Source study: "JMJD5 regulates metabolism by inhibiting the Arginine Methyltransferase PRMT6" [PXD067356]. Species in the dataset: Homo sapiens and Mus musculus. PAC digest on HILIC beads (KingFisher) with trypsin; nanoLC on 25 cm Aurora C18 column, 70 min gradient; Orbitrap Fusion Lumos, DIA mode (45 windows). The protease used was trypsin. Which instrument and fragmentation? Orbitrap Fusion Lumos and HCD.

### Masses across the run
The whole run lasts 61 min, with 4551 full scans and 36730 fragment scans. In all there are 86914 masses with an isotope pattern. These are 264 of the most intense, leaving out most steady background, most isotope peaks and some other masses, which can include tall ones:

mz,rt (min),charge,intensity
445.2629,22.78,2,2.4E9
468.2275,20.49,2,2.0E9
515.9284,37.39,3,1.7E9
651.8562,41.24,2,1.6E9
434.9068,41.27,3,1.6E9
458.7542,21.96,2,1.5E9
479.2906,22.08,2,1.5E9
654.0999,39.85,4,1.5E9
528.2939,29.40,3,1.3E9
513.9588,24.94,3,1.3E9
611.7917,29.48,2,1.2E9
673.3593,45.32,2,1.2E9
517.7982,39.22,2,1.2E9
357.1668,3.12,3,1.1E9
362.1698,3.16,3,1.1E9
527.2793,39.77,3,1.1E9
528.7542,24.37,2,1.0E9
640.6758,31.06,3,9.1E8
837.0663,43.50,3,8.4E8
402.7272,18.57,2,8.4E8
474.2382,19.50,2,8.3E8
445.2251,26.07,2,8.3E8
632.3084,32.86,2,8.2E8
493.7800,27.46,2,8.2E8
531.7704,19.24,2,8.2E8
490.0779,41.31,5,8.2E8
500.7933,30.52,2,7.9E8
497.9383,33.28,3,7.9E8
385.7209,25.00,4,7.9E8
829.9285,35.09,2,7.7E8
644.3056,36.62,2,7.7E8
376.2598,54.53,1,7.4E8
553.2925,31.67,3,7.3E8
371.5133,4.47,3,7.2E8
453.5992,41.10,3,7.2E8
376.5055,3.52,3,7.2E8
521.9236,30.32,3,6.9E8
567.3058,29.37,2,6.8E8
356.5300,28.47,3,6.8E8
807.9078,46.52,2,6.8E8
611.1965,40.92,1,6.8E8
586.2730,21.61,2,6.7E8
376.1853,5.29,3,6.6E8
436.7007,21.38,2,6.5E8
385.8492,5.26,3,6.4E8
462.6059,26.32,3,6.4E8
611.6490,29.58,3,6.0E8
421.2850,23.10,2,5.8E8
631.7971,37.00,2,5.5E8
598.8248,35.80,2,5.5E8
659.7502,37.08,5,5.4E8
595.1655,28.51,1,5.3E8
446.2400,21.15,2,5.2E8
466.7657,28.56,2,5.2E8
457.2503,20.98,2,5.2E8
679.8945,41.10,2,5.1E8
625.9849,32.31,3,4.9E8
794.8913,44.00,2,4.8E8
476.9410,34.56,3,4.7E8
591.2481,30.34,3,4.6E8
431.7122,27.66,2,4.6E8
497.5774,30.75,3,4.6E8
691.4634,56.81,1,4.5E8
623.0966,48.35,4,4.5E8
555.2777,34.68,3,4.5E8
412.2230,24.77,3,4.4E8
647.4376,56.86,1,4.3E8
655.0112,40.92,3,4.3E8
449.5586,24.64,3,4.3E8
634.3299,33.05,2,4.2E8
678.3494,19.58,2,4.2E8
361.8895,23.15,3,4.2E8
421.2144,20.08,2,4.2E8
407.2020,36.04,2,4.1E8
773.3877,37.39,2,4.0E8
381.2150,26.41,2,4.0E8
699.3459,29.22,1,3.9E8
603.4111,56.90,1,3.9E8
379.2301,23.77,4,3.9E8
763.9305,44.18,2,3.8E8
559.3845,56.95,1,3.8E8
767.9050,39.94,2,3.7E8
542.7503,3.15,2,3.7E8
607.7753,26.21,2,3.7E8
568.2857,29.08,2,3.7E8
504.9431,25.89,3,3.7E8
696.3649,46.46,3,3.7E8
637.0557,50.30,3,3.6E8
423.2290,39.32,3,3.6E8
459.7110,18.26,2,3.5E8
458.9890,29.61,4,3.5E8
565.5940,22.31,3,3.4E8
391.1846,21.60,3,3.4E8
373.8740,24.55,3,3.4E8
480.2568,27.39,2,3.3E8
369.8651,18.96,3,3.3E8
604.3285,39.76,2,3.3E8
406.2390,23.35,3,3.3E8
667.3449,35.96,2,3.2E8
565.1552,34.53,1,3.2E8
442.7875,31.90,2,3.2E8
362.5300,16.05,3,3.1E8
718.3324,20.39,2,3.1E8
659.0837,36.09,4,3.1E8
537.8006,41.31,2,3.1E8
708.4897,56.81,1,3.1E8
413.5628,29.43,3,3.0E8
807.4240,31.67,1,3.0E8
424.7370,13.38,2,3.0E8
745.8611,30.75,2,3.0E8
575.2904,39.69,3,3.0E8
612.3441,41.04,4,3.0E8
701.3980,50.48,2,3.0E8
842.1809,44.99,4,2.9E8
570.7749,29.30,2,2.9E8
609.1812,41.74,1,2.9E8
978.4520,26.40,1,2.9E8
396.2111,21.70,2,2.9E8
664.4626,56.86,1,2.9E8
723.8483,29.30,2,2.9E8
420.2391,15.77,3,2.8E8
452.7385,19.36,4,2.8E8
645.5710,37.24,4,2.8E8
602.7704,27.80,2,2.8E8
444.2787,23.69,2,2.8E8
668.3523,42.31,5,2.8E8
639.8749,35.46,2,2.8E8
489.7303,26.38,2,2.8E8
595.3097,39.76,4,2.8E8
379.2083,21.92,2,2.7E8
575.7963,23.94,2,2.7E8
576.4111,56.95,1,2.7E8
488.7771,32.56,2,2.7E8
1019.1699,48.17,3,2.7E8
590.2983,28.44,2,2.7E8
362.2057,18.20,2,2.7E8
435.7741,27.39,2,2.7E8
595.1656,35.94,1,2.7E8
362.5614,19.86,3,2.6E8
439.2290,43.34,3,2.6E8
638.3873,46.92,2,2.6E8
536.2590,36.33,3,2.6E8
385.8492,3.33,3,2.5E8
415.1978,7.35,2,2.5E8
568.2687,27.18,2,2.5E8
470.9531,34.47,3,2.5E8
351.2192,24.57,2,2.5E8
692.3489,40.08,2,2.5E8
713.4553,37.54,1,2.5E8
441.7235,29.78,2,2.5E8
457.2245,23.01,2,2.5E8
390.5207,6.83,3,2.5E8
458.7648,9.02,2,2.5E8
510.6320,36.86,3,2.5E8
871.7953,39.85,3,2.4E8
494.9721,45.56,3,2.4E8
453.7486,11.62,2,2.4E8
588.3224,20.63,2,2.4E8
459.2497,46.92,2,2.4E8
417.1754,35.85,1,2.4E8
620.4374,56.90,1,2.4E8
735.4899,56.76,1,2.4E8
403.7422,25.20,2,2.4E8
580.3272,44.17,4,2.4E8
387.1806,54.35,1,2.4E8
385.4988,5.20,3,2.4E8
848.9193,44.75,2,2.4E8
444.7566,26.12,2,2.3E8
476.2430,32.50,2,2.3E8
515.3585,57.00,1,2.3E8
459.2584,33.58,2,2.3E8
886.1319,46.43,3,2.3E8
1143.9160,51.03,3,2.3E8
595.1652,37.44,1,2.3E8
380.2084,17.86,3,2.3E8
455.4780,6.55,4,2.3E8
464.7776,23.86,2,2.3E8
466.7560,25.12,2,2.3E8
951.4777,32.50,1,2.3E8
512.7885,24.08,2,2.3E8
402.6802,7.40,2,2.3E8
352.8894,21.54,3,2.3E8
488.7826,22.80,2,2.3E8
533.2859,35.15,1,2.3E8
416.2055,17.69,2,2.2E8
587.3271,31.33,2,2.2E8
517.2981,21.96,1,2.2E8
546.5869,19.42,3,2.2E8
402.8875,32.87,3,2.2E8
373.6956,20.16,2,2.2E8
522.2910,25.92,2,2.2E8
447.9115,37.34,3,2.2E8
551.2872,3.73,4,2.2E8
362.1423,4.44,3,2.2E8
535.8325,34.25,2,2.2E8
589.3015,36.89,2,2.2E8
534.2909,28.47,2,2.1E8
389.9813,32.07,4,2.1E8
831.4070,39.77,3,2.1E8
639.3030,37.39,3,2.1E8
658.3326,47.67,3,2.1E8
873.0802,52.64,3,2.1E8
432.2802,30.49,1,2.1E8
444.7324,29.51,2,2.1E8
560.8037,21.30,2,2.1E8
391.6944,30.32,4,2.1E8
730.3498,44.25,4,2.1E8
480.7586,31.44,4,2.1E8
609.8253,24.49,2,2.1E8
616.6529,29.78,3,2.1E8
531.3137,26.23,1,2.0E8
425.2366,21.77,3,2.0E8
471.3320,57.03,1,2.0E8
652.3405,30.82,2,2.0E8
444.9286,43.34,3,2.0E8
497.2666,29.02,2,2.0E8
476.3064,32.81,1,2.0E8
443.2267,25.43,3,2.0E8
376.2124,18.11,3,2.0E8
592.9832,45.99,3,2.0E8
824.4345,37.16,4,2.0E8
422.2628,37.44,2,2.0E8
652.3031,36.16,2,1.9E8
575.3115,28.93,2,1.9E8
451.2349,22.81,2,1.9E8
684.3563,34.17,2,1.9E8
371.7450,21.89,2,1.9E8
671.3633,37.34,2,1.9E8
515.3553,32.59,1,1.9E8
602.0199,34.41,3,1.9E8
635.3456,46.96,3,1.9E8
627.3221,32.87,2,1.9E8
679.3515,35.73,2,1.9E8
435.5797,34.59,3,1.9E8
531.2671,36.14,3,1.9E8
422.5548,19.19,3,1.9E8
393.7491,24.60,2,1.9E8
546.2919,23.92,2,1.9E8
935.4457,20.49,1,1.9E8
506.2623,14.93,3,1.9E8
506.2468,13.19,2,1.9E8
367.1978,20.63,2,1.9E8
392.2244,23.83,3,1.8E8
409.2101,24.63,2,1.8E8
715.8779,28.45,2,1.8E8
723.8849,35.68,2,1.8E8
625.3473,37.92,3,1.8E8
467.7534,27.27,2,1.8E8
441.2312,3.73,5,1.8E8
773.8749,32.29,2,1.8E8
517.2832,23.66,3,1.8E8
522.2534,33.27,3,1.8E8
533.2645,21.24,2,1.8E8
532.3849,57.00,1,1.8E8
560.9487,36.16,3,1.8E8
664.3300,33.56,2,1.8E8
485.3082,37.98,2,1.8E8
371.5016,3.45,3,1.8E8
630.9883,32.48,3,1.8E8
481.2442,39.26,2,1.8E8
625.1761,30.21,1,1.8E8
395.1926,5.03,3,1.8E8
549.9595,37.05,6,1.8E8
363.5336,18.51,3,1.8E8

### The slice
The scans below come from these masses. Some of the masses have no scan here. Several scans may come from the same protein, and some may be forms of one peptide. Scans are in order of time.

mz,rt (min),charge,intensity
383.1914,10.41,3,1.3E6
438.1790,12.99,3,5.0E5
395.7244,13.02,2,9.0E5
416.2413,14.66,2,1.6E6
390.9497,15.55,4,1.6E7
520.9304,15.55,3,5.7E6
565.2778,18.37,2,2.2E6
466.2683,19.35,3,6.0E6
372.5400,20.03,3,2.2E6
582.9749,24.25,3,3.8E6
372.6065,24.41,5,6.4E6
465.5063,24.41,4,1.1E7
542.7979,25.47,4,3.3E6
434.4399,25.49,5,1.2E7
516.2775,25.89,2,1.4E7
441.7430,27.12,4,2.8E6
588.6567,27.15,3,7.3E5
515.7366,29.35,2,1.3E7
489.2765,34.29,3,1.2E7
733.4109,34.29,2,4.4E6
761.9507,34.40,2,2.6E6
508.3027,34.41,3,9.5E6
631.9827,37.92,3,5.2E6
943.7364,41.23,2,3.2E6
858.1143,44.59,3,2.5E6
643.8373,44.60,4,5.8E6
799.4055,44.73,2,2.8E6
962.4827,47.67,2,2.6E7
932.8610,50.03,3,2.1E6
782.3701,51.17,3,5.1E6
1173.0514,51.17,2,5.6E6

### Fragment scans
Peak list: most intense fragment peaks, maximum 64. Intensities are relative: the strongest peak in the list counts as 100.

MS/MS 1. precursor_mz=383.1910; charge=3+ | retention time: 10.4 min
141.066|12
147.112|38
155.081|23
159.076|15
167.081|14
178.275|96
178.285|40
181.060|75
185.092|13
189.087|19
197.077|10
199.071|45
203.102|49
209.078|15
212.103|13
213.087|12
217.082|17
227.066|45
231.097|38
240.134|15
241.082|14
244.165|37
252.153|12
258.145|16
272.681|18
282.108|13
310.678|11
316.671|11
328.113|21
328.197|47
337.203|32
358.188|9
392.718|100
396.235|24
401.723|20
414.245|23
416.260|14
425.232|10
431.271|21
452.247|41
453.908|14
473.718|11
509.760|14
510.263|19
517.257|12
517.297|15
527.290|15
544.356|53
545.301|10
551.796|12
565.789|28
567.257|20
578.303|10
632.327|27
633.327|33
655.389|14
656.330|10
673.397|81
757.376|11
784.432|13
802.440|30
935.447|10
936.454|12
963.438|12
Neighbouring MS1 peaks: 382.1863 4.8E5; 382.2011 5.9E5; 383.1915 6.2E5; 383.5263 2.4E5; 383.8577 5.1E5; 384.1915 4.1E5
Leading candidate: EDTEELRQK (almost certain, 99%)
Protein: G patch domain-containing protein 8 (GPATCH8, Q9UKJ3)
Peaks accounted for:
392.718  y6-H2O++
673.397  y5
544.356  y4
203.102  int. TE-CO
328.197  y5-H2O++
227.066  b2-H2O
452.247  y7++
231.097  int. TE
147.112  y1
337.203  y5++
802.440  y6
414.245  y3-NH3
431.271  y3
328.113  b3-H2O
401.723  y6++
272.681  y4++
217.082  a2
258.145  y2-NH3
527.290  int. ELRQ
509.760  y8++
655.389  y5-H2O
784.432  y6-H2O
213.087  int. TE-H2O

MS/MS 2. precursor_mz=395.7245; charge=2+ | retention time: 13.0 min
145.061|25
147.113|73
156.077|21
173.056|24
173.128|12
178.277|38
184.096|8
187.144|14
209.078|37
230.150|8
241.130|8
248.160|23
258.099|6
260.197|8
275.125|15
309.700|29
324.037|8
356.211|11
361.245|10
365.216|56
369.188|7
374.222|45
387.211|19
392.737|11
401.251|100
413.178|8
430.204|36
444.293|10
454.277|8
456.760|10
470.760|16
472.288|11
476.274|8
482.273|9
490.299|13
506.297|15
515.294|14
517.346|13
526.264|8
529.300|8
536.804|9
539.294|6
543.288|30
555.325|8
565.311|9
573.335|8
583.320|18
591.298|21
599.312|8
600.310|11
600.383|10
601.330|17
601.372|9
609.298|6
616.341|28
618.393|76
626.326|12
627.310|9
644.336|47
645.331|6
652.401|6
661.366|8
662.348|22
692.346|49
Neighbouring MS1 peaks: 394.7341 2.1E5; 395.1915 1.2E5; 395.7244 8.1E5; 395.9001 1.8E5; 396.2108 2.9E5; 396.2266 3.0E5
Leading candidate: SGERITK (more likely than not, 75%)
Protein: Pre-mRNA cleavage complex 2 protein Pcf11 (Pcf11, G3X9Z4, Mus musculus), if the peptide is right
Peaks accounted for:
147.113  y1
644.336  b6
430.204  b4
543.288  b5
616.341  a6
145.061  b2
248.160  y2
387.211  prec-NH3++
515.294  a5
517.346  y4
626.326  b6-H2O
361.245  y3
627.310  b6-NH3
413.178  b4-NH3
526.264  b5-NH3
230.150  y2-H2O

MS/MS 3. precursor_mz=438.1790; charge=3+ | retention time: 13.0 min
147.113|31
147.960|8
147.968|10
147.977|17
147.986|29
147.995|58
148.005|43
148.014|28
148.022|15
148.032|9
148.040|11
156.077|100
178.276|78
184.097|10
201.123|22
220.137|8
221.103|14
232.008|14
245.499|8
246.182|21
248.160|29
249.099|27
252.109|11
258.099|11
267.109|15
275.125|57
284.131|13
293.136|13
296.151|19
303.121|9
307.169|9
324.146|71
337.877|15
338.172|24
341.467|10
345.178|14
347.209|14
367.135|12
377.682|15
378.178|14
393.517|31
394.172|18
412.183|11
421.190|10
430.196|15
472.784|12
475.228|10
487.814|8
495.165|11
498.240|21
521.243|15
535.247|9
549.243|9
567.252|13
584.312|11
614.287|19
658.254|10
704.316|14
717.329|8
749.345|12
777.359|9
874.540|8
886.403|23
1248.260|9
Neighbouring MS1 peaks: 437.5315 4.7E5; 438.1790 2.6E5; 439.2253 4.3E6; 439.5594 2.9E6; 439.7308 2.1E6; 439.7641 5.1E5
Leading candidate: no reliable match

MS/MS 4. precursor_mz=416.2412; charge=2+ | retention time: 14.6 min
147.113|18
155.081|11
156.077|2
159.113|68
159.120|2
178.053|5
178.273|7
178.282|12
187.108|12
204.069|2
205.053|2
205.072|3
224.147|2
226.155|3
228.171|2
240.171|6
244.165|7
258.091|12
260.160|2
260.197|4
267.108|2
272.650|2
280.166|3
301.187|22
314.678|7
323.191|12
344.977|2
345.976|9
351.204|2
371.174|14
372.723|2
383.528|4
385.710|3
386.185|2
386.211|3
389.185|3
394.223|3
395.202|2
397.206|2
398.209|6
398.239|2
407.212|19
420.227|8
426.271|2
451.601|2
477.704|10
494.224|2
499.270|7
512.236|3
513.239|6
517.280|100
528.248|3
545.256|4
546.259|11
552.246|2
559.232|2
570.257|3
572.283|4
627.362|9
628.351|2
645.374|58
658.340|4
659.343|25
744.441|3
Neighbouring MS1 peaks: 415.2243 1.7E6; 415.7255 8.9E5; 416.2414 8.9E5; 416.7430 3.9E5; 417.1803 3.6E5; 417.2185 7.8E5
Leading candidate: SVKPC(cam)LK (almost certain, 99%)
Protein: MAU2 chromatid cohesion factor homolog (MAU2, Q9Y6X3)
Peaks accounted for:
517.280  y4
159.113  a2
645.374  y5
147.113  y1
371.174  int. PC(cam)L
187.108  b2
258.091  int. PC(cam)
323.191  y5++
420.227  y3
499.270  y4-H2O
314.678  y5-NH3++
260.197  y2
572.283  b5
744.441  y6
226.155  int. KP
228.171  int. VK
628.351  y5-NH3
372.723  y6++
386.185  int. KPC(cam)

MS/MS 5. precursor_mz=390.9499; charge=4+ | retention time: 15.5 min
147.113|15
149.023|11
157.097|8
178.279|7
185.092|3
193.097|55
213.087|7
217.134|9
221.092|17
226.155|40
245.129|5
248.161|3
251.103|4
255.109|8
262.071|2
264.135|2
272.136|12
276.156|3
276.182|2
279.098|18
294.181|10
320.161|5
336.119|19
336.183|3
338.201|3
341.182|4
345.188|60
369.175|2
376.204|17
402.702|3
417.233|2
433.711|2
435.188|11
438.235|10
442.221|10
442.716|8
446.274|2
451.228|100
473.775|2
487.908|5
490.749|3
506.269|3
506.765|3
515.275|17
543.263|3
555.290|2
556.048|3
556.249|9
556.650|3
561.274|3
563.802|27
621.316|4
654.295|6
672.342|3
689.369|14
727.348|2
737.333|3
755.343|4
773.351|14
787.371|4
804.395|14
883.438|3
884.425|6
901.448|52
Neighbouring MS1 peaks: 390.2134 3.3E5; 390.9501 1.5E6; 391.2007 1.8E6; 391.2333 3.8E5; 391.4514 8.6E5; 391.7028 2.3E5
Leading candidate: VGYDPKPDGRNNTK (almost certain, 99%)
Protein: Mitochondrial thiamine pyrophosphate carrier (SLC25A19, Q9HC21)
Peaks accounted for:
451.228  y8++
345.188  y6++
193.097  int. GY-CO
901.448  y8
226.155  int. PK
563.802  y10++
336.119  int. GYD
279.098  int. YD
376.204  y10+++
515.275  y9++
221.092  int. GY
147.113  y1
689.369  y6
804.395  y7
435.188  b4
442.221  y8-H2O++
438.235  int. DPKP
442.716  y8-NH3++
157.097  b2
213.087  int. DP
654.295  int. PDGRNN
884.425  y8-NH3
320.161  b3
487.908  y13+++
251.103  int. YD-CO
341.182  int. DPK
621.316  y11++
787.371  y7-NH3
185.092  int. DP-CO
883.438  y8-H2O
402.702  y7++
248.161  y2
506.765  y9-NH3++
506.269  y9-H2O++
672.342  y6-NH3
336.183  y6-H2O++
555.290  y10-NH3++

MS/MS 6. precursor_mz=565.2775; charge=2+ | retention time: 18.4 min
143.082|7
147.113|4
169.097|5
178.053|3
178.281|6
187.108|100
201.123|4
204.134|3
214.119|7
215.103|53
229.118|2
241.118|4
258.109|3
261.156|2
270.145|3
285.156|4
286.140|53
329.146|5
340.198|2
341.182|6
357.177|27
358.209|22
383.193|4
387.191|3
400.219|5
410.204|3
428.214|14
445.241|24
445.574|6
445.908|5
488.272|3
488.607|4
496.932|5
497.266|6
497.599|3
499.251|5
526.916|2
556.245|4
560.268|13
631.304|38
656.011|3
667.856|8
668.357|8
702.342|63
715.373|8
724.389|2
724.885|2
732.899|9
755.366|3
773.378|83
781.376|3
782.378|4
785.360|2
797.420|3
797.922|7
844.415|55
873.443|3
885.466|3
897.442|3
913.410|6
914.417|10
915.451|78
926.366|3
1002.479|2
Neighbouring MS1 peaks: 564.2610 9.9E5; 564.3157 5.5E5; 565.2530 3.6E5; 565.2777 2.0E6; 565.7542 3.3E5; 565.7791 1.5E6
Leading candidate: DVAAAAADSPNK (almost certain, 99%)
Protein: Asparagine synthetase domain-containing protein 1 (ASNSD1, Q9NWL6)
Peaks accounted for:
187.108  a2
773.378  y8
915.451  y10
702.342  y7
844.415  y9
286.140  b3
215.103  b2
631.304  y6
357.177  b4
445.241  y4
358.209  y3
428.214  b5
560.268  y5
143.082  int. AA
214.119  int. AAA
341.182  y3-NH3
499.251  b6
329.146  int. AAAD
400.219  a5
285.156  int. AAAA
147.113  y1
755.366  y8-H2O
387.191  y8++
258.109  int. AAD
897.442  y10-H2O
410.204  b5-H2O
261.156  y2
340.198  y3-H2O

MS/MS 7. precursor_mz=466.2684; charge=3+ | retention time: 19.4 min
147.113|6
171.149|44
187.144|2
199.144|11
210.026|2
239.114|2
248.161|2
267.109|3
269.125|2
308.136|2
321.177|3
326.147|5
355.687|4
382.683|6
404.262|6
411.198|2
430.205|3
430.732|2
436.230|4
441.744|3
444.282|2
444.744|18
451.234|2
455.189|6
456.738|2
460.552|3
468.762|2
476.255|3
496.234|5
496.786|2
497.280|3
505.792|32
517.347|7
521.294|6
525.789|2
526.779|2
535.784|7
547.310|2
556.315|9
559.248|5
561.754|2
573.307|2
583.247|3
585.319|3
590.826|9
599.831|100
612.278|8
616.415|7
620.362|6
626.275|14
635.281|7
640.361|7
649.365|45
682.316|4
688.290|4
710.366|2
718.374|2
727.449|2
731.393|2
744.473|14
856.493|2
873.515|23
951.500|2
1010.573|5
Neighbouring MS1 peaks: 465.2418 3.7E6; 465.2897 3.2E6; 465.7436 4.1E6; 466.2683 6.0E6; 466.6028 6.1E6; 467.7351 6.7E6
Leading candidate: VVSTHEQVLRTK (almost certain, 99%)
Protein: Keratin, type I cytoskeletal 14 (KRT14, P02533) (or a close relative), a common contaminant
Peaks accounted for:
599.831  y10++
649.365  y11++
171.149  a2
505.792  y8++
873.515  y7
744.473  y6
199.144  b2
556.315  y9++
590.826  y10-H2O++
640.361  y11-H2O++
517.347  y4
616.415  y5
147.113  y1
382.683  b7-NH3++
455.189  int. STHE
404.262  y3
326.147  int. STH
1010.573  y8
267.109  int. HE
248.161  y2
308.136  int. STH-H2O
239.114  int. TH
856.493  y7-NH3
547.310  y9-H2O++
727.449  y6-NH3
496.786  y8-H2O++
Likely also present: RESGEEFRMEK [z=3] - b4 430.205, b5 559.248, b6 688.290, y5 710.366

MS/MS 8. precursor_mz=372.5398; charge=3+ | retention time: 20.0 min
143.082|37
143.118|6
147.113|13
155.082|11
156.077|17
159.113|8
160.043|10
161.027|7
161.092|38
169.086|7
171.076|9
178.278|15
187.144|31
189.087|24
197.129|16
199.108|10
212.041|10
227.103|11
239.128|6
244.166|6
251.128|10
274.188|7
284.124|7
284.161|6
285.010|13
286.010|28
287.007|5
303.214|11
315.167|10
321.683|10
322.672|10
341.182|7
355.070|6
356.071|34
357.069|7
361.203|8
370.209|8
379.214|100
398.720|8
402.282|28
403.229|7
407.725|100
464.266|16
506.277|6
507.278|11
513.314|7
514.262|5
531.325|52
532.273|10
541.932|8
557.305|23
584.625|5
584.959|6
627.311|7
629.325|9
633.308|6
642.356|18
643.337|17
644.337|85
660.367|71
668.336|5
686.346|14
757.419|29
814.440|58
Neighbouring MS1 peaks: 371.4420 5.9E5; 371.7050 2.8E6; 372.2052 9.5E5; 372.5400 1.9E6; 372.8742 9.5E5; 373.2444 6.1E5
Leading candidate: STLGPEEVRK (almost certain, 99%)
Protein: HEAT repeat-containing protein 5B (HEATR5B, Q9P2D3)
Peaks accounted for:
379.214  y6++
407.725  y7++
660.367  y5
814.440  y7
531.325  y4
161.092  a2
757.419  y6
402.282  y3
189.087  b2
642.356  y5-H2O
643.337  y5-NH3
464.266  y8++
147.113  y1
227.103  int. PE
155.082  int. GP
303.214  y2
321.683  y5-H2O++
199.108  int. PE-CO
171.076  b2-H2O
398.720  y7-H2O++
370.209  y6-H2O++
284.124  int. GPE
341.182  b4-H2O
513.314  y4-H2O
284.161  b3-H2O
506.277  y9-NH3++
514.262  int. EEVR

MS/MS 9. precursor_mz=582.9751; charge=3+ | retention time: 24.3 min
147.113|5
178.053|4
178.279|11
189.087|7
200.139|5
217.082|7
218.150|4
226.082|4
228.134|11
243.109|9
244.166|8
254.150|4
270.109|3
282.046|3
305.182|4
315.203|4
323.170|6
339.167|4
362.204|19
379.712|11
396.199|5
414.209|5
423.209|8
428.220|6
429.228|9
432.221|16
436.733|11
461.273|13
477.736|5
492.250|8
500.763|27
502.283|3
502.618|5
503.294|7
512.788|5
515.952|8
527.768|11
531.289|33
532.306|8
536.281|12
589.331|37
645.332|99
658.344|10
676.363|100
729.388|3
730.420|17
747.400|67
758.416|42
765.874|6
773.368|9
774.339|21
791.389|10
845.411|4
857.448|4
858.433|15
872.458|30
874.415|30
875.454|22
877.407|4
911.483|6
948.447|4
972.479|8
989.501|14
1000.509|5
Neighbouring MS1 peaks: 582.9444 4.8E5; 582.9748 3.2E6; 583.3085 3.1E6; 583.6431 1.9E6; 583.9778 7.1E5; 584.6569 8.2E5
Leading candidate: RSTSVNLNQASGAVGSAK (almost certain, 99%)
Protein: HEAT repeat-containing protein 5B (HEATR5B, Q9P2D3)
Peaks accounted for:
676.363  y8
645.332  b6
747.400  y9
758.416  b7
589.331  y7
531.289  b5
872.458  b8
500.763  b9++
875.454  y10
362.204  y4
730.420  a7
432.221  b4
858.433  y10-NH3
989.501  y11
461.273  y5
536.281  b10++
379.712  b7++
228.134  int. NL
527.768  b10-NH3++
436.733  b8++
429.228  y10-H2O++
243.109  int. NQ
532.306  y6
972.479  y11-NH3
492.250  b9-NH3++
503.294  a5
189.087  int. ST
428.220  b8-NH3++
323.170  b6++
1000.509  b9
147.113  y1
200.139  y2-H2O
414.209  b4-H2O
305.182  y3
218.150  y2
857.448  y10-H2O
729.388  y9-H2O

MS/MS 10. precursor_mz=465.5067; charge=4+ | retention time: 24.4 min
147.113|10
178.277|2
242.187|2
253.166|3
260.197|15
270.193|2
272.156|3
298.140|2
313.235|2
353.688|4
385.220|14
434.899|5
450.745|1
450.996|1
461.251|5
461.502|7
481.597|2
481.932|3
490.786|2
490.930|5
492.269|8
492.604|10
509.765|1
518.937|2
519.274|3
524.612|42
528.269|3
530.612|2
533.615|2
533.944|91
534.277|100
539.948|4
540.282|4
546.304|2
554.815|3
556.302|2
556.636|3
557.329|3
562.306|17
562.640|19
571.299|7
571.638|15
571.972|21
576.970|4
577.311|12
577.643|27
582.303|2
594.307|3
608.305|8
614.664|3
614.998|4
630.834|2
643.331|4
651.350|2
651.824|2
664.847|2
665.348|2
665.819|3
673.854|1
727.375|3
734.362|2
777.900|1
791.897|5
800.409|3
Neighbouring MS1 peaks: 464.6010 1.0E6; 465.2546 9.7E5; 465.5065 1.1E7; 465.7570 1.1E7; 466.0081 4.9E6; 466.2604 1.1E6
Leading candidate: IRDWYQRQRPAEIK (almost certain, 99%)
Protein: Keratin, type I cytoskeletal 14 (KRT14, P02533) (or a close relative), a common contaminant
Peaks accounted for:
534.277  b12+++ 13C
533.944  b12+++
571.972  b13+++ 13C
260.197  y2
571.638  b13+++
385.220  b3
147.113  y1
492.604  y11+++ 13C
492.269  y11+++
461.502  prec-NH3++++ 13C
571.299  b4
490.930  b11+++
461.251  prec-NH3++++
434.899  b9+++
791.897  b12-NH3++
643.331  b9-NH3++
253.166  b2-NH3
727.375  b11-NH3++
800.409  b12++
554.815  y9-NH3++
557.329  y5
734.362  b5
530.612  y12+++
490.786  y8-NH3++
298.140  int. PAE
270.193  b2
242.187  y2-H2O
509.765  b7++

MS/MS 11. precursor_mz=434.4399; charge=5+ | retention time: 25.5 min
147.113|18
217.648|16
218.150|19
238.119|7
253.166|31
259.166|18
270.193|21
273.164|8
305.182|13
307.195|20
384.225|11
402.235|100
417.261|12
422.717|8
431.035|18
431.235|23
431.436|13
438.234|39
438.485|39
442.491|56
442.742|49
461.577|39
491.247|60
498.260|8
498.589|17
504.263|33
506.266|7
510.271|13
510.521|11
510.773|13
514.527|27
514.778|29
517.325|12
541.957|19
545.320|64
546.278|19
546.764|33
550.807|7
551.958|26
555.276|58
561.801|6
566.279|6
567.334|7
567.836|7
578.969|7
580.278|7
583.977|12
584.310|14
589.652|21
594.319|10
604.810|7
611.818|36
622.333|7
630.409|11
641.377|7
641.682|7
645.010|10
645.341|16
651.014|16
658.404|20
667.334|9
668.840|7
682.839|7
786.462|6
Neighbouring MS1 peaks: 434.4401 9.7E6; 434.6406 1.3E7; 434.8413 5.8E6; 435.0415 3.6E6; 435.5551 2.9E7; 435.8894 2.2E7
Leading candidate: IRFQLQHERLSRSDPSAK (almost certain, 99%)
Protein: Mitochondrial thiamine pyrophosphate carrier (SLC25A19, Q9HC21)
Peaks accounted for:
402.235  y4
545.320  b4
461.577  y12+++
504.263  y13+++
253.166  b2-NH3
431.235  prec-NH3^5 13C
270.193  b2
589.652  b14+++
658.404  b5
541.957  y14+++
218.150  y2
147.113  y1
431.035  prec-NH3^5
651.014  b16+++
431.436  prec-NH3^5 13C2
305.182  y3
517.325  a4
417.261  b3
630.409  a5
384.225  y4-H2O
273.164  b4++
641.377  b5-NH3
786.462  b6

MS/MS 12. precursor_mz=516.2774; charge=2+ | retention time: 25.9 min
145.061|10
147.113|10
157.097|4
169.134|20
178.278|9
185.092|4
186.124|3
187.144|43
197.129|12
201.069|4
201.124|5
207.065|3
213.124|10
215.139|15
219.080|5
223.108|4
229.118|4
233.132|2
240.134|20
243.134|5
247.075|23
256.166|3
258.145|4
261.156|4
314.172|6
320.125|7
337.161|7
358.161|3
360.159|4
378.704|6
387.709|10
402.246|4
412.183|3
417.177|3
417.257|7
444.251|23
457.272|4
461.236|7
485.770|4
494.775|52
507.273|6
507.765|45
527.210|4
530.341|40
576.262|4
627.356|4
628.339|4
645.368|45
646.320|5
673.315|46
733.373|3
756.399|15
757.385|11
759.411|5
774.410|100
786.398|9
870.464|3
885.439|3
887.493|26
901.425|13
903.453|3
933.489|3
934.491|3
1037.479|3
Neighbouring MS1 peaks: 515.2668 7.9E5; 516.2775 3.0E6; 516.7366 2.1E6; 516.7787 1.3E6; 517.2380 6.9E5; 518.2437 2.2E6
Leading candidate: (carb)-TIEDLRNK (highly likely, 90%)
Protein: Keratin, type I cytoskeletal 14 (KRT14, P02533) (or a close relative), a common contaminant
Peaks accounted for:
774.410  y6
507.765  prec-NH3++
645.368  y5
530.341  y4
887.493  y7
444.251  y7++
240.134  b2-H2O
756.399  y6-H2O
215.139  int. IE-CO
757.385  y6-NH3
145.061  b1
147.113  y1
387.709  y6++
417.257  y3
378.704  y6-H2O++
507.273  prec-H2O++
201.124  int. DL-CO
243.134  int. IE
261.156  y2
628.339  y5-NH3
229.118  int. DL
627.356  y5-H2O
258.145  b2
885.439  b7
358.161  int. IED
870.464  y7-NH3

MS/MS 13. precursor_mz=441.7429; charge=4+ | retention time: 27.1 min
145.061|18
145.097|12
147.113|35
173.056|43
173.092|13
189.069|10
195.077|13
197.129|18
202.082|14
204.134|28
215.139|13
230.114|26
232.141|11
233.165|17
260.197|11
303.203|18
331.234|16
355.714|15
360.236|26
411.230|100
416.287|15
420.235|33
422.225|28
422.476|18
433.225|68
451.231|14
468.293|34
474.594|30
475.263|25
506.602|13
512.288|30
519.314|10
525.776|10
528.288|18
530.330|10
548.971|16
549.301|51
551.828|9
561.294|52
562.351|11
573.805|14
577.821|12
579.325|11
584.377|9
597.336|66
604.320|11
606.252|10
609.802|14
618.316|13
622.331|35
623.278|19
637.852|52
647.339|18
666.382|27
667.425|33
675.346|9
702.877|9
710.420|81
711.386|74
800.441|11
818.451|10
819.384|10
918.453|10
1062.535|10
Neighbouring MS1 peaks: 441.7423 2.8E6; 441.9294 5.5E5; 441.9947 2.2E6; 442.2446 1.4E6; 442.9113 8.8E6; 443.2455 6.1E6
Leading candidate: TQIFGDRKPVFDGRK (almost certain, 99%)
Protein: Protein argonaute-2 (AGO2, Q9UKV8)
Peaks accounted for:
711.386  y12++
637.852  y11++
622.331  y5
147.113  y1
512.288  y13+++
474.594  y12+++
230.114  b2
360.236  y3
475.263  y4
800.441  y7-H2O
604.320  y5-H2O
818.451  y7
551.828  y9++

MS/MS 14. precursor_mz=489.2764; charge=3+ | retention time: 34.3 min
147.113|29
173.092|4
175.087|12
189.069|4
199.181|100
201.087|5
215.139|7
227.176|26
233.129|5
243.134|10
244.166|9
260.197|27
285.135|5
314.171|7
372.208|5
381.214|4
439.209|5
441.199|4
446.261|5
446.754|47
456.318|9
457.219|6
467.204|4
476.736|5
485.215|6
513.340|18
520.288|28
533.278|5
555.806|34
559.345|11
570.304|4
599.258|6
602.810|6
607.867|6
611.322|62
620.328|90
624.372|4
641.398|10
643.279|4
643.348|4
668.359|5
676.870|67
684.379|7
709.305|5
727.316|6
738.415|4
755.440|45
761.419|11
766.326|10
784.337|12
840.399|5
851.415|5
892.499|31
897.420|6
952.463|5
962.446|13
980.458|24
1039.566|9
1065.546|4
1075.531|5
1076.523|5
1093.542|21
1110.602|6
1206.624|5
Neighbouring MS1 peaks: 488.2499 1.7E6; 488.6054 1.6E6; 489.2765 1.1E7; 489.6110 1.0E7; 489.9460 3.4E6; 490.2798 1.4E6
Leading candidate: LLEAFHNQGPVIK (almost certain, 99%)
Protein: Small ribosomal subunit protein uS7m (MRPS7, Q9Y2R9)
Peaks accounted for:
199.181  a2
620.328  y11++
676.870  y12++
611.322  y11-H2O++
446.754  y8++
755.440  y7
555.806  y10++
892.499  y8
147.113  y1
520.288  y9++
260.197  y2
227.176  b2
513.340  y5
641.398  y6
243.134  int. LE
1039.566  y9
456.318  y4
314.171  int. LEA
215.139  int. LE-CO
485.215  int. EAFH
1110.602  y10
1206.624  b11
285.135  int. FH
668.359  y12-NH3++
201.087  int. EA
624.372  y6-NH3
173.092  int. EA-CO
738.415  y7-NH3

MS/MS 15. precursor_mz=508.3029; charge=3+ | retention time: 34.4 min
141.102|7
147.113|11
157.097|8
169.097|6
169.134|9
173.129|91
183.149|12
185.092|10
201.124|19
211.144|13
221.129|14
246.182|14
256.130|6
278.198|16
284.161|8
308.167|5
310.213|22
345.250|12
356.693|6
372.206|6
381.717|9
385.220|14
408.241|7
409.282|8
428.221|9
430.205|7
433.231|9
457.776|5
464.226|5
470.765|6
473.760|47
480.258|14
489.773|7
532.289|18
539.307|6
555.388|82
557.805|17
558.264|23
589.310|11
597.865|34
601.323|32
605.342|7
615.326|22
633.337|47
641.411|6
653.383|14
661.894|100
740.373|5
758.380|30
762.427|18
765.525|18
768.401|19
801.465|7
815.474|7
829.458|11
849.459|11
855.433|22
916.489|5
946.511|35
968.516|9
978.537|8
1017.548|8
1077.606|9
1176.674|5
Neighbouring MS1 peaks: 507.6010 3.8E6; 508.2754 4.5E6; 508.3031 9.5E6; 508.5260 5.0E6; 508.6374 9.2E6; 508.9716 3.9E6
Leading candidate: SLQGRTDPIPIVVK (almost certain, 99%)
Protein: G patch domain-containing protein 8 (GPATCH8, Q9UKJ3)
Peaks accounted for:
661.894  y12++
173.129  y3++
555.388  y5
597.865  y11++
758.380  b7
855.433  b8
310.213  int. PIV
201.124  b2
765.525  y7
278.198  y5++
653.383  y12-NH3++
246.182  y2
211.144  int. PI
345.250  y3
183.149  int. PI-CO
147.113  y1
968.516  b9
428.221  b8++
409.282  int. PIVV
430.205  int. GRTD
740.373  b7-H2O

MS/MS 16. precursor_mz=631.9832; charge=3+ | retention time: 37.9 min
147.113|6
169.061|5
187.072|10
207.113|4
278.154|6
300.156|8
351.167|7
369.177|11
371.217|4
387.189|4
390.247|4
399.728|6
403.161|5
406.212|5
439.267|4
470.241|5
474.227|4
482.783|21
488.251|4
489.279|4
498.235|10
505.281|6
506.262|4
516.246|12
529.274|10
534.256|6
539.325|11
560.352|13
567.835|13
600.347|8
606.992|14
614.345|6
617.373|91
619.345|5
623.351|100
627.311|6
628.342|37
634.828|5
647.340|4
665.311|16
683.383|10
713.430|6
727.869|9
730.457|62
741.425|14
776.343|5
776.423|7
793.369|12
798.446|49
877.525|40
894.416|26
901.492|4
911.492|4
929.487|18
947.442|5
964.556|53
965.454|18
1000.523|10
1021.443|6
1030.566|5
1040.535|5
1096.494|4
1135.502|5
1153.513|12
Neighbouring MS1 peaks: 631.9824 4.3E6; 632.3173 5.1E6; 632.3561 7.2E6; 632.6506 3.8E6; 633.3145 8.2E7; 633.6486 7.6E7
Leading candidate: RVGDTVLGMATQC(cam)VQMK (almost certain, 99%)
Protein: Protein argonaute-2 (AGO2, Q9UKV8)
Peaks accounted for:
798.446  b8
628.342  b6
894.416  y7
929.487  b9
965.454  y8
665.311  y5
741.425  b7
793.369  y6
1153.513  y10
529.274  b5
1000.523  b10
600.347  a6
147.113  y1
278.154  y2
505.281  y4
399.728  b8++
713.430  a7
776.343  y6-NH3
406.212  y3
947.442  y8-H2O
1135.502  y10-H2O
901.492  a9
474.227  y8-H2O++
488.251  y4-NH3
371.217  b7++
1096.494  y9

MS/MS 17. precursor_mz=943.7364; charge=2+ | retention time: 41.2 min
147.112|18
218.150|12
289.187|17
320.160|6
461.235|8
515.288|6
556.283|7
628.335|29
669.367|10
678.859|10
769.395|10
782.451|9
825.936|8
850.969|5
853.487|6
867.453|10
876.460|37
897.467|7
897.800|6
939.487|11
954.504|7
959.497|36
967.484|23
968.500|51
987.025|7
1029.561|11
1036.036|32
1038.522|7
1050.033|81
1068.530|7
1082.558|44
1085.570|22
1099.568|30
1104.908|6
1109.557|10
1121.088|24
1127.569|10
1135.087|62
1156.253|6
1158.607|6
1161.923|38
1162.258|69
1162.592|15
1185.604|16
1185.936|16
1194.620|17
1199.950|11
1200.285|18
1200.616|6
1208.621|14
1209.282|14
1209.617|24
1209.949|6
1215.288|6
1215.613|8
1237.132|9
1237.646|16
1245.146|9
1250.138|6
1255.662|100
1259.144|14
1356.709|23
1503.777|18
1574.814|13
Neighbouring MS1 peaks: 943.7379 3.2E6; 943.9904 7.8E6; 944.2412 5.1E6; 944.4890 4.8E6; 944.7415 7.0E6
Leading candidate: unassigned

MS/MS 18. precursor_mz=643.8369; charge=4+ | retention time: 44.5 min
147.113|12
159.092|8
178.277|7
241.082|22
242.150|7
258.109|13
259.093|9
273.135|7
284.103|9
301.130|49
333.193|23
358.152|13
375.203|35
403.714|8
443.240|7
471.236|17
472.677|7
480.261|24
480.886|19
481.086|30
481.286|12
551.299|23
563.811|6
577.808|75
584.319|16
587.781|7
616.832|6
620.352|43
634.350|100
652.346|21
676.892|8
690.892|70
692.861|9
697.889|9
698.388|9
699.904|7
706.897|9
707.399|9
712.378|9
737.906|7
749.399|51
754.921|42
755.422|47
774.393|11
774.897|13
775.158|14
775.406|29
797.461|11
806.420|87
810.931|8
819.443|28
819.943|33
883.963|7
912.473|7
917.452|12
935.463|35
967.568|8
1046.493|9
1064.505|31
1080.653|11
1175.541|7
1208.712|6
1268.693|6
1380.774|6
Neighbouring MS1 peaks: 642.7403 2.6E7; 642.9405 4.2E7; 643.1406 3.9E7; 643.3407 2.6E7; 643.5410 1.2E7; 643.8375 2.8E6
Leading candidate: YHGILQASRQILQEEGPTAFWK (almost certain, 99%)
Protein: Mitochondrial thiamine pyrophosphate carrier (SLC25A19, Q9HC21)
Peaks accounted for:
634.350  b11++
806.420  y7
577.808  b10++
690.892  b12++
749.399  y6
301.130  b2
755.422  b13++ 13C
754.921  b13++
935.463  y8
375.203  y6++
819.943  b14++ 13C
1064.505  y9
819.443  b14++
480.261  y3
333.193  y2
551.299  y4
241.082  int. EE-H2O
652.346  y5
471.236  b4
584.319  b5
358.152  b3
258.109  int. QE
917.452  y8-H2O
147.113  y1
1046.493  y9-H2O
259.093  int. EE
712.378  b6
403.714  y7++
810.931  b14-NH3++
159.092  W immonium
883.963  b15++
242.150  int. LQ
273.135  a2
443.240  a4
587.781  y10-H2O++
1175.541  y10-NH3
912.473  b16++
1380.774  b12

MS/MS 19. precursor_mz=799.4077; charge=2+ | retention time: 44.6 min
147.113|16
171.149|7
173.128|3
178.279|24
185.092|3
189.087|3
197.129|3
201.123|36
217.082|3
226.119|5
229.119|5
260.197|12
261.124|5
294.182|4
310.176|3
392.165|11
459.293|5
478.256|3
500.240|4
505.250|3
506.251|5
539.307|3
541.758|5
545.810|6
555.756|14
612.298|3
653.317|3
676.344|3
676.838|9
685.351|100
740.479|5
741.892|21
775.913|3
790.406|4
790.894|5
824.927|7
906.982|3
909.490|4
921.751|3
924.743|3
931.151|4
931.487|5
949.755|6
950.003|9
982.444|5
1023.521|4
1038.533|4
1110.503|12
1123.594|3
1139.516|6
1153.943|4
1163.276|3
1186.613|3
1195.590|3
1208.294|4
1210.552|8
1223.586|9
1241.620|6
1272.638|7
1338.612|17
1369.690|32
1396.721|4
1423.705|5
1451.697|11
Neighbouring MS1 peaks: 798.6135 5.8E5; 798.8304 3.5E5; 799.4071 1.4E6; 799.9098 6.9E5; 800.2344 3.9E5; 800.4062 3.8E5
Leading candidate: DIPSFERYMAQLK (almost certain, 99%)
Protein: 26S proteasome non-ATPase regulatory subunit 8 (PSMD8, P48556)
Peaks accounted for:
685.351  y11++
201.123  a2
1369.690  y11
741.892  y12++
1338.612  b11
147.113  y1
260.197  y2
1451.697  b12
676.838  y11-NH3++
1210.552  b10
1272.638  y10
1139.516  b9
1423.705  a12
229.119  b2
790.894  prec-NH3++
459.293  y4
909.490  y7
1038.533  y8
790.406  prec-H2O++
185.092  int. PS
676.344  y11-H2O++

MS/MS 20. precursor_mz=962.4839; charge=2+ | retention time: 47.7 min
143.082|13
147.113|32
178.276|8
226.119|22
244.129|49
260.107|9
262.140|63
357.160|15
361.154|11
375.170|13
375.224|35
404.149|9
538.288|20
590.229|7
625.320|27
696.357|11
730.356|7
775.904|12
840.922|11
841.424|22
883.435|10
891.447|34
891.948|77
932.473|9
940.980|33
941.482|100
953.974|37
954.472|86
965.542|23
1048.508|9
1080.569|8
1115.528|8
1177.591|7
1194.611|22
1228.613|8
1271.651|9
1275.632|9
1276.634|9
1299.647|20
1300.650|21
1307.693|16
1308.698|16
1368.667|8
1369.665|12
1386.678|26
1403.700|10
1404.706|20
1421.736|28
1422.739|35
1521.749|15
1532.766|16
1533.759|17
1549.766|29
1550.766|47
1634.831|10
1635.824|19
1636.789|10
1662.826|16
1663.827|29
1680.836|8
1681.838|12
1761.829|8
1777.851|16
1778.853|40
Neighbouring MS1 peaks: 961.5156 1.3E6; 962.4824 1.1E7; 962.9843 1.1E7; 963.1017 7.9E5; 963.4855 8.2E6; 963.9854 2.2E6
Leading candidate: (carb)-VTMQNLNDRLASYLDK (more likely than not, 80%)
Protein: Keratin, type I cytoskeletal 14 (KRT14, P02533) (or a close relative), a common contaminant, if the peptide is right
Peaks accounted for:
262.140  y2
244.129  b2
953.974  prec-NH3++
375.224  y3
1422.739  y12 13C
891.447  y15++
147.113  y1
1663.827  b14 13C
1421.736  y12
625.320  y5
1386.678  b12
965.542  y8
226.119  b2-H2O
1194.611  y10
1300.650  b11 13C
538.288  y4
1299.647  b11
1404.706  y12-NH3
1635.824  a14 13C
1533.759  y13-NH3 13C
1777.851  b15
1532.766  y13-NH3
1662.826  b14
1308.698  y11 13C
1307.693  y11
357.160  b3-H2O
143.082  b1
375.170  b3
1369.665  b12-NH3
1681.838  y14 13C
696.357  y6
361.154  int. TMQ
840.922  y14++
1634.831  a14
1271.651  a11
260.107  int. MQ
1228.613  b10
1368.667  b12-H2O
1680.836  y14
1080.569  y9
1115.528  b9
730.356  b6
1177.591  y10-NH3

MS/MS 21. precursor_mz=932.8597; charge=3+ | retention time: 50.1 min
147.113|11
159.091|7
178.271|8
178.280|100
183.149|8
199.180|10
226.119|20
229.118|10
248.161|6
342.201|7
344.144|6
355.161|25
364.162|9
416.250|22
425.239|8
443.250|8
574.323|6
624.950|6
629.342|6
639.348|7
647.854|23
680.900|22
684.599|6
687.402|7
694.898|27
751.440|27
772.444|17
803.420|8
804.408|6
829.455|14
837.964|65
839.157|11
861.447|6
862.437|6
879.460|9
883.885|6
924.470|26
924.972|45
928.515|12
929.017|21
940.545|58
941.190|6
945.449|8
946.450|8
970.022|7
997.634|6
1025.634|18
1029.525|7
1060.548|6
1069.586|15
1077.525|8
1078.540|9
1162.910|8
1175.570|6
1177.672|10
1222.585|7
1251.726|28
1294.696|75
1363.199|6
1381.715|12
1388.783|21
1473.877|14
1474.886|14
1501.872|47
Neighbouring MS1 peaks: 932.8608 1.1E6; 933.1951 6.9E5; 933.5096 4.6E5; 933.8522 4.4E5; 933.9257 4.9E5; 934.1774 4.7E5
Leading candidate: IDLTLLSRIPEHLPQEPGVLSAPATK via the M+1 peak (almost certain, 99%)
Protein: AF4/FMR2 family member 3 (AFF3, P51826)
Peaks accounted for:
1294.696  y13
940.545  y10
1501.872  b13
1251.726  b11
694.898  b12++
751.440  b13++
355.161  int. PQE
647.854  y13++
416.250  y4
929.017  b16++ 13C
1388.783  b12
226.119  int. PQ
1025.634  b9
1069.586  y11
1474.886  a13 13C
1473.877  a13
928.515  b16++
147.113  y1
229.118  b2
364.162  int. PEH
443.250  b4
425.239  b4-H2O
687.402  y7
342.201  b3
997.634  a9
574.323  y6
248.161  y2

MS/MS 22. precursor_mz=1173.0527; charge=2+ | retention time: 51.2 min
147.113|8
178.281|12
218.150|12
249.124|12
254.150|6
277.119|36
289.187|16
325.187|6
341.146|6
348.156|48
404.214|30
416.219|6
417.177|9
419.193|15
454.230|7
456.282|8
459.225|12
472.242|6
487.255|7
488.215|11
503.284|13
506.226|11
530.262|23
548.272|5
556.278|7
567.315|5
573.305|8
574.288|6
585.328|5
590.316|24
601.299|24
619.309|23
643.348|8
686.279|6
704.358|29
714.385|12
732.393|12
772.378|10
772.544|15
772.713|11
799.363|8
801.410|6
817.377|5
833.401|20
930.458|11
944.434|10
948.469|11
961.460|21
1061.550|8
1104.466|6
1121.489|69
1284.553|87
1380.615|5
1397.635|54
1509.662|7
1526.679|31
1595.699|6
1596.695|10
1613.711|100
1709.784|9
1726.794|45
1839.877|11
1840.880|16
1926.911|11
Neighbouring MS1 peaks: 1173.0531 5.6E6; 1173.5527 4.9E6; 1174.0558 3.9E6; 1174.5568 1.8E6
Leading candidate: FEAASLLSELYC(cam)QENSVDAAK (almost certain, 99%)
Protein: MAU2 chromatid cohesion factor homolog (MAU2, Q9Y6X3)
Peaks accounted for:
1613.711  y14
1284.553  y11
1121.489  y10
1397.635  y12
348.156  b3
1726.794  y15
277.119  b2
1526.679  y13
404.214  y4
704.358  y7
590.316  y6
601.299  b6-H2O
619.309  b6
961.460  y9
833.401  y8
289.187  y3
1840.880  y16 13C
419.193  b4
503.284  y5
732.393  b7
218.150  y2
714.385  b7-H2O
249.124  a2
1839.877  y16
488.215  b5-H2O
506.226  b5
948.469  b9
930.458  b9-H2O
1926.911  y17
944.434  y9-NH3
1596.695  y14-NH3
1709.784  y15-NH3
147.113  y1
1061.550  b10
1509.662  y13-NH3
1104.466  y10-NH3
801.410  b8-H2O
1595.699  y14-H2O
1380.615  y12-NH3

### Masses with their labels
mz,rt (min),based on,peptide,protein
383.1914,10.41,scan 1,EDTEELRQK,GPATCH8
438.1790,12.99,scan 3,unassigned,-
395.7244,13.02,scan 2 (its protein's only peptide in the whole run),SGERITK (uncertain),"Pcf11, if the peptide is right (rests on one peptide)"
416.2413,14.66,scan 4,SVKPC(cam)LK,MAU2
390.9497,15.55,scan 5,VGYDPKPDGRNNTK,SLC25A19
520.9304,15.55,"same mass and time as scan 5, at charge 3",VGYDPKPDGRNNTK,SLC25A19
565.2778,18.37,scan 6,DVAAAAADSPNK,ASNSD1
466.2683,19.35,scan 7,VVSTHEQVLRTK,"KRT14 (or a close relative), a contaminant"
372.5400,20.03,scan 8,STLGPEEVRK,HEATR5B
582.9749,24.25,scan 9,RSTSVNLNQASGAVGSAK,HEATR5B
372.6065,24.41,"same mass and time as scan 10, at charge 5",IRDWYQRQRPAEIK,"KRT14 (or a close relative), a contaminant"
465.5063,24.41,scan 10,IRDWYQRQRPAEIK,"KRT14 (or a close relative), a contaminant"
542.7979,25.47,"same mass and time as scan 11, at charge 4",IRFQLQHERLSRSDPSAK,SLC25A19
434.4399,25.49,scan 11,IRFQLQHERLSRSDPSAK,SLC25A19
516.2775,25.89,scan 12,(carb)-TIEDLRNK,"KRT14 (or a close relative), a contaminant"
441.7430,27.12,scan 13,TQIFGDRKPVFDGRK,AGO2
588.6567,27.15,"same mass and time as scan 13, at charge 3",TQIFGDRKPVFDGRK,AGO2
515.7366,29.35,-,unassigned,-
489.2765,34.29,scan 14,LLEAFHNQGPVIK,MRPS7
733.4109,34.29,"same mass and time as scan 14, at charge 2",LLEAFHNQGPVIK,MRPS7
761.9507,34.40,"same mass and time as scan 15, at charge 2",SLQGRTDPIPIVVK,GPATCH8
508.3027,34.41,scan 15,SLQGRTDPIPIVVK,GPATCH8
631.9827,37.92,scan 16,RVGDTVLGMATQC(cam)VQMK,AGO2
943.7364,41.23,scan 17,unassigned,-
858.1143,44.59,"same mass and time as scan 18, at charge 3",YHGILQASRQILQEEGPTAFWK,SLC25A19
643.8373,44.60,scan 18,YHGILQASRQILQEEGPTAFWK,SLC25A19
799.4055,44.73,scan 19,DIPSFERYMAQLK,PSMD8
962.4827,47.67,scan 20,(carb)-VTMQNLNDRLASYLDK (uncertain),"KRT14 (or a close relative), a contaminant, if the peptide is right"
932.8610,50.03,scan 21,IDLTLLSRIPEHLPQEPGVLSAPATK via the M+1 peak,AFF3
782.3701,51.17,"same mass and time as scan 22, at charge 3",FEAASLLSELYC(cam)QENSVDAAK,MAU2
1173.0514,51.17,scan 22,FEAASLLSELYC(cam)QENSVDAAK,MAU2

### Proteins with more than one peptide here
- Scans 1 and 15: 2 peptides of G patch domain-containing protein 8 (GPATCH8, Q9UKJ3). These scans cover residues 62-75 and 106-114 of its 1502 residues.
- Scans 4 and 22: 2 peptides of MAU2 chromatid cohesion factor homolog (MAU2, Q9Y6X3). These scans cover residues 107-127 and 248-254 of its 613 residues.
- Scans 5, 11 and 18: 3 peptides of Mitochondrial thiamine pyrophosphate carrier (SLC25A19, Q9HC21). These scans cover residues 2-15 and 41-80 of its 320 residues.
- Scans 7, 10 and 12: 3 peptides of Keratin, type I cytoskeletal 14 (KRT14, P02533), a common contaminant. These scans cover residues 147-160, 168-175 and 460-471 of its 472 residues. 1 of the peptides could also come from a close relative. Scan 20 may belong here too.
- Scans 8 and 9: 2 peptides of HEAT repeat-containing protein 5B (HEATR5B, Q9P2D3). These scans cover residues 842-851 and 1561-1578 of its 2071 residues.
- Scans 13 and 16: 2 peptides of Protein argonaute-2 (AGO2, Q9UKV8). These scans cover residues 84-98 and 534-550 of its 859 residues.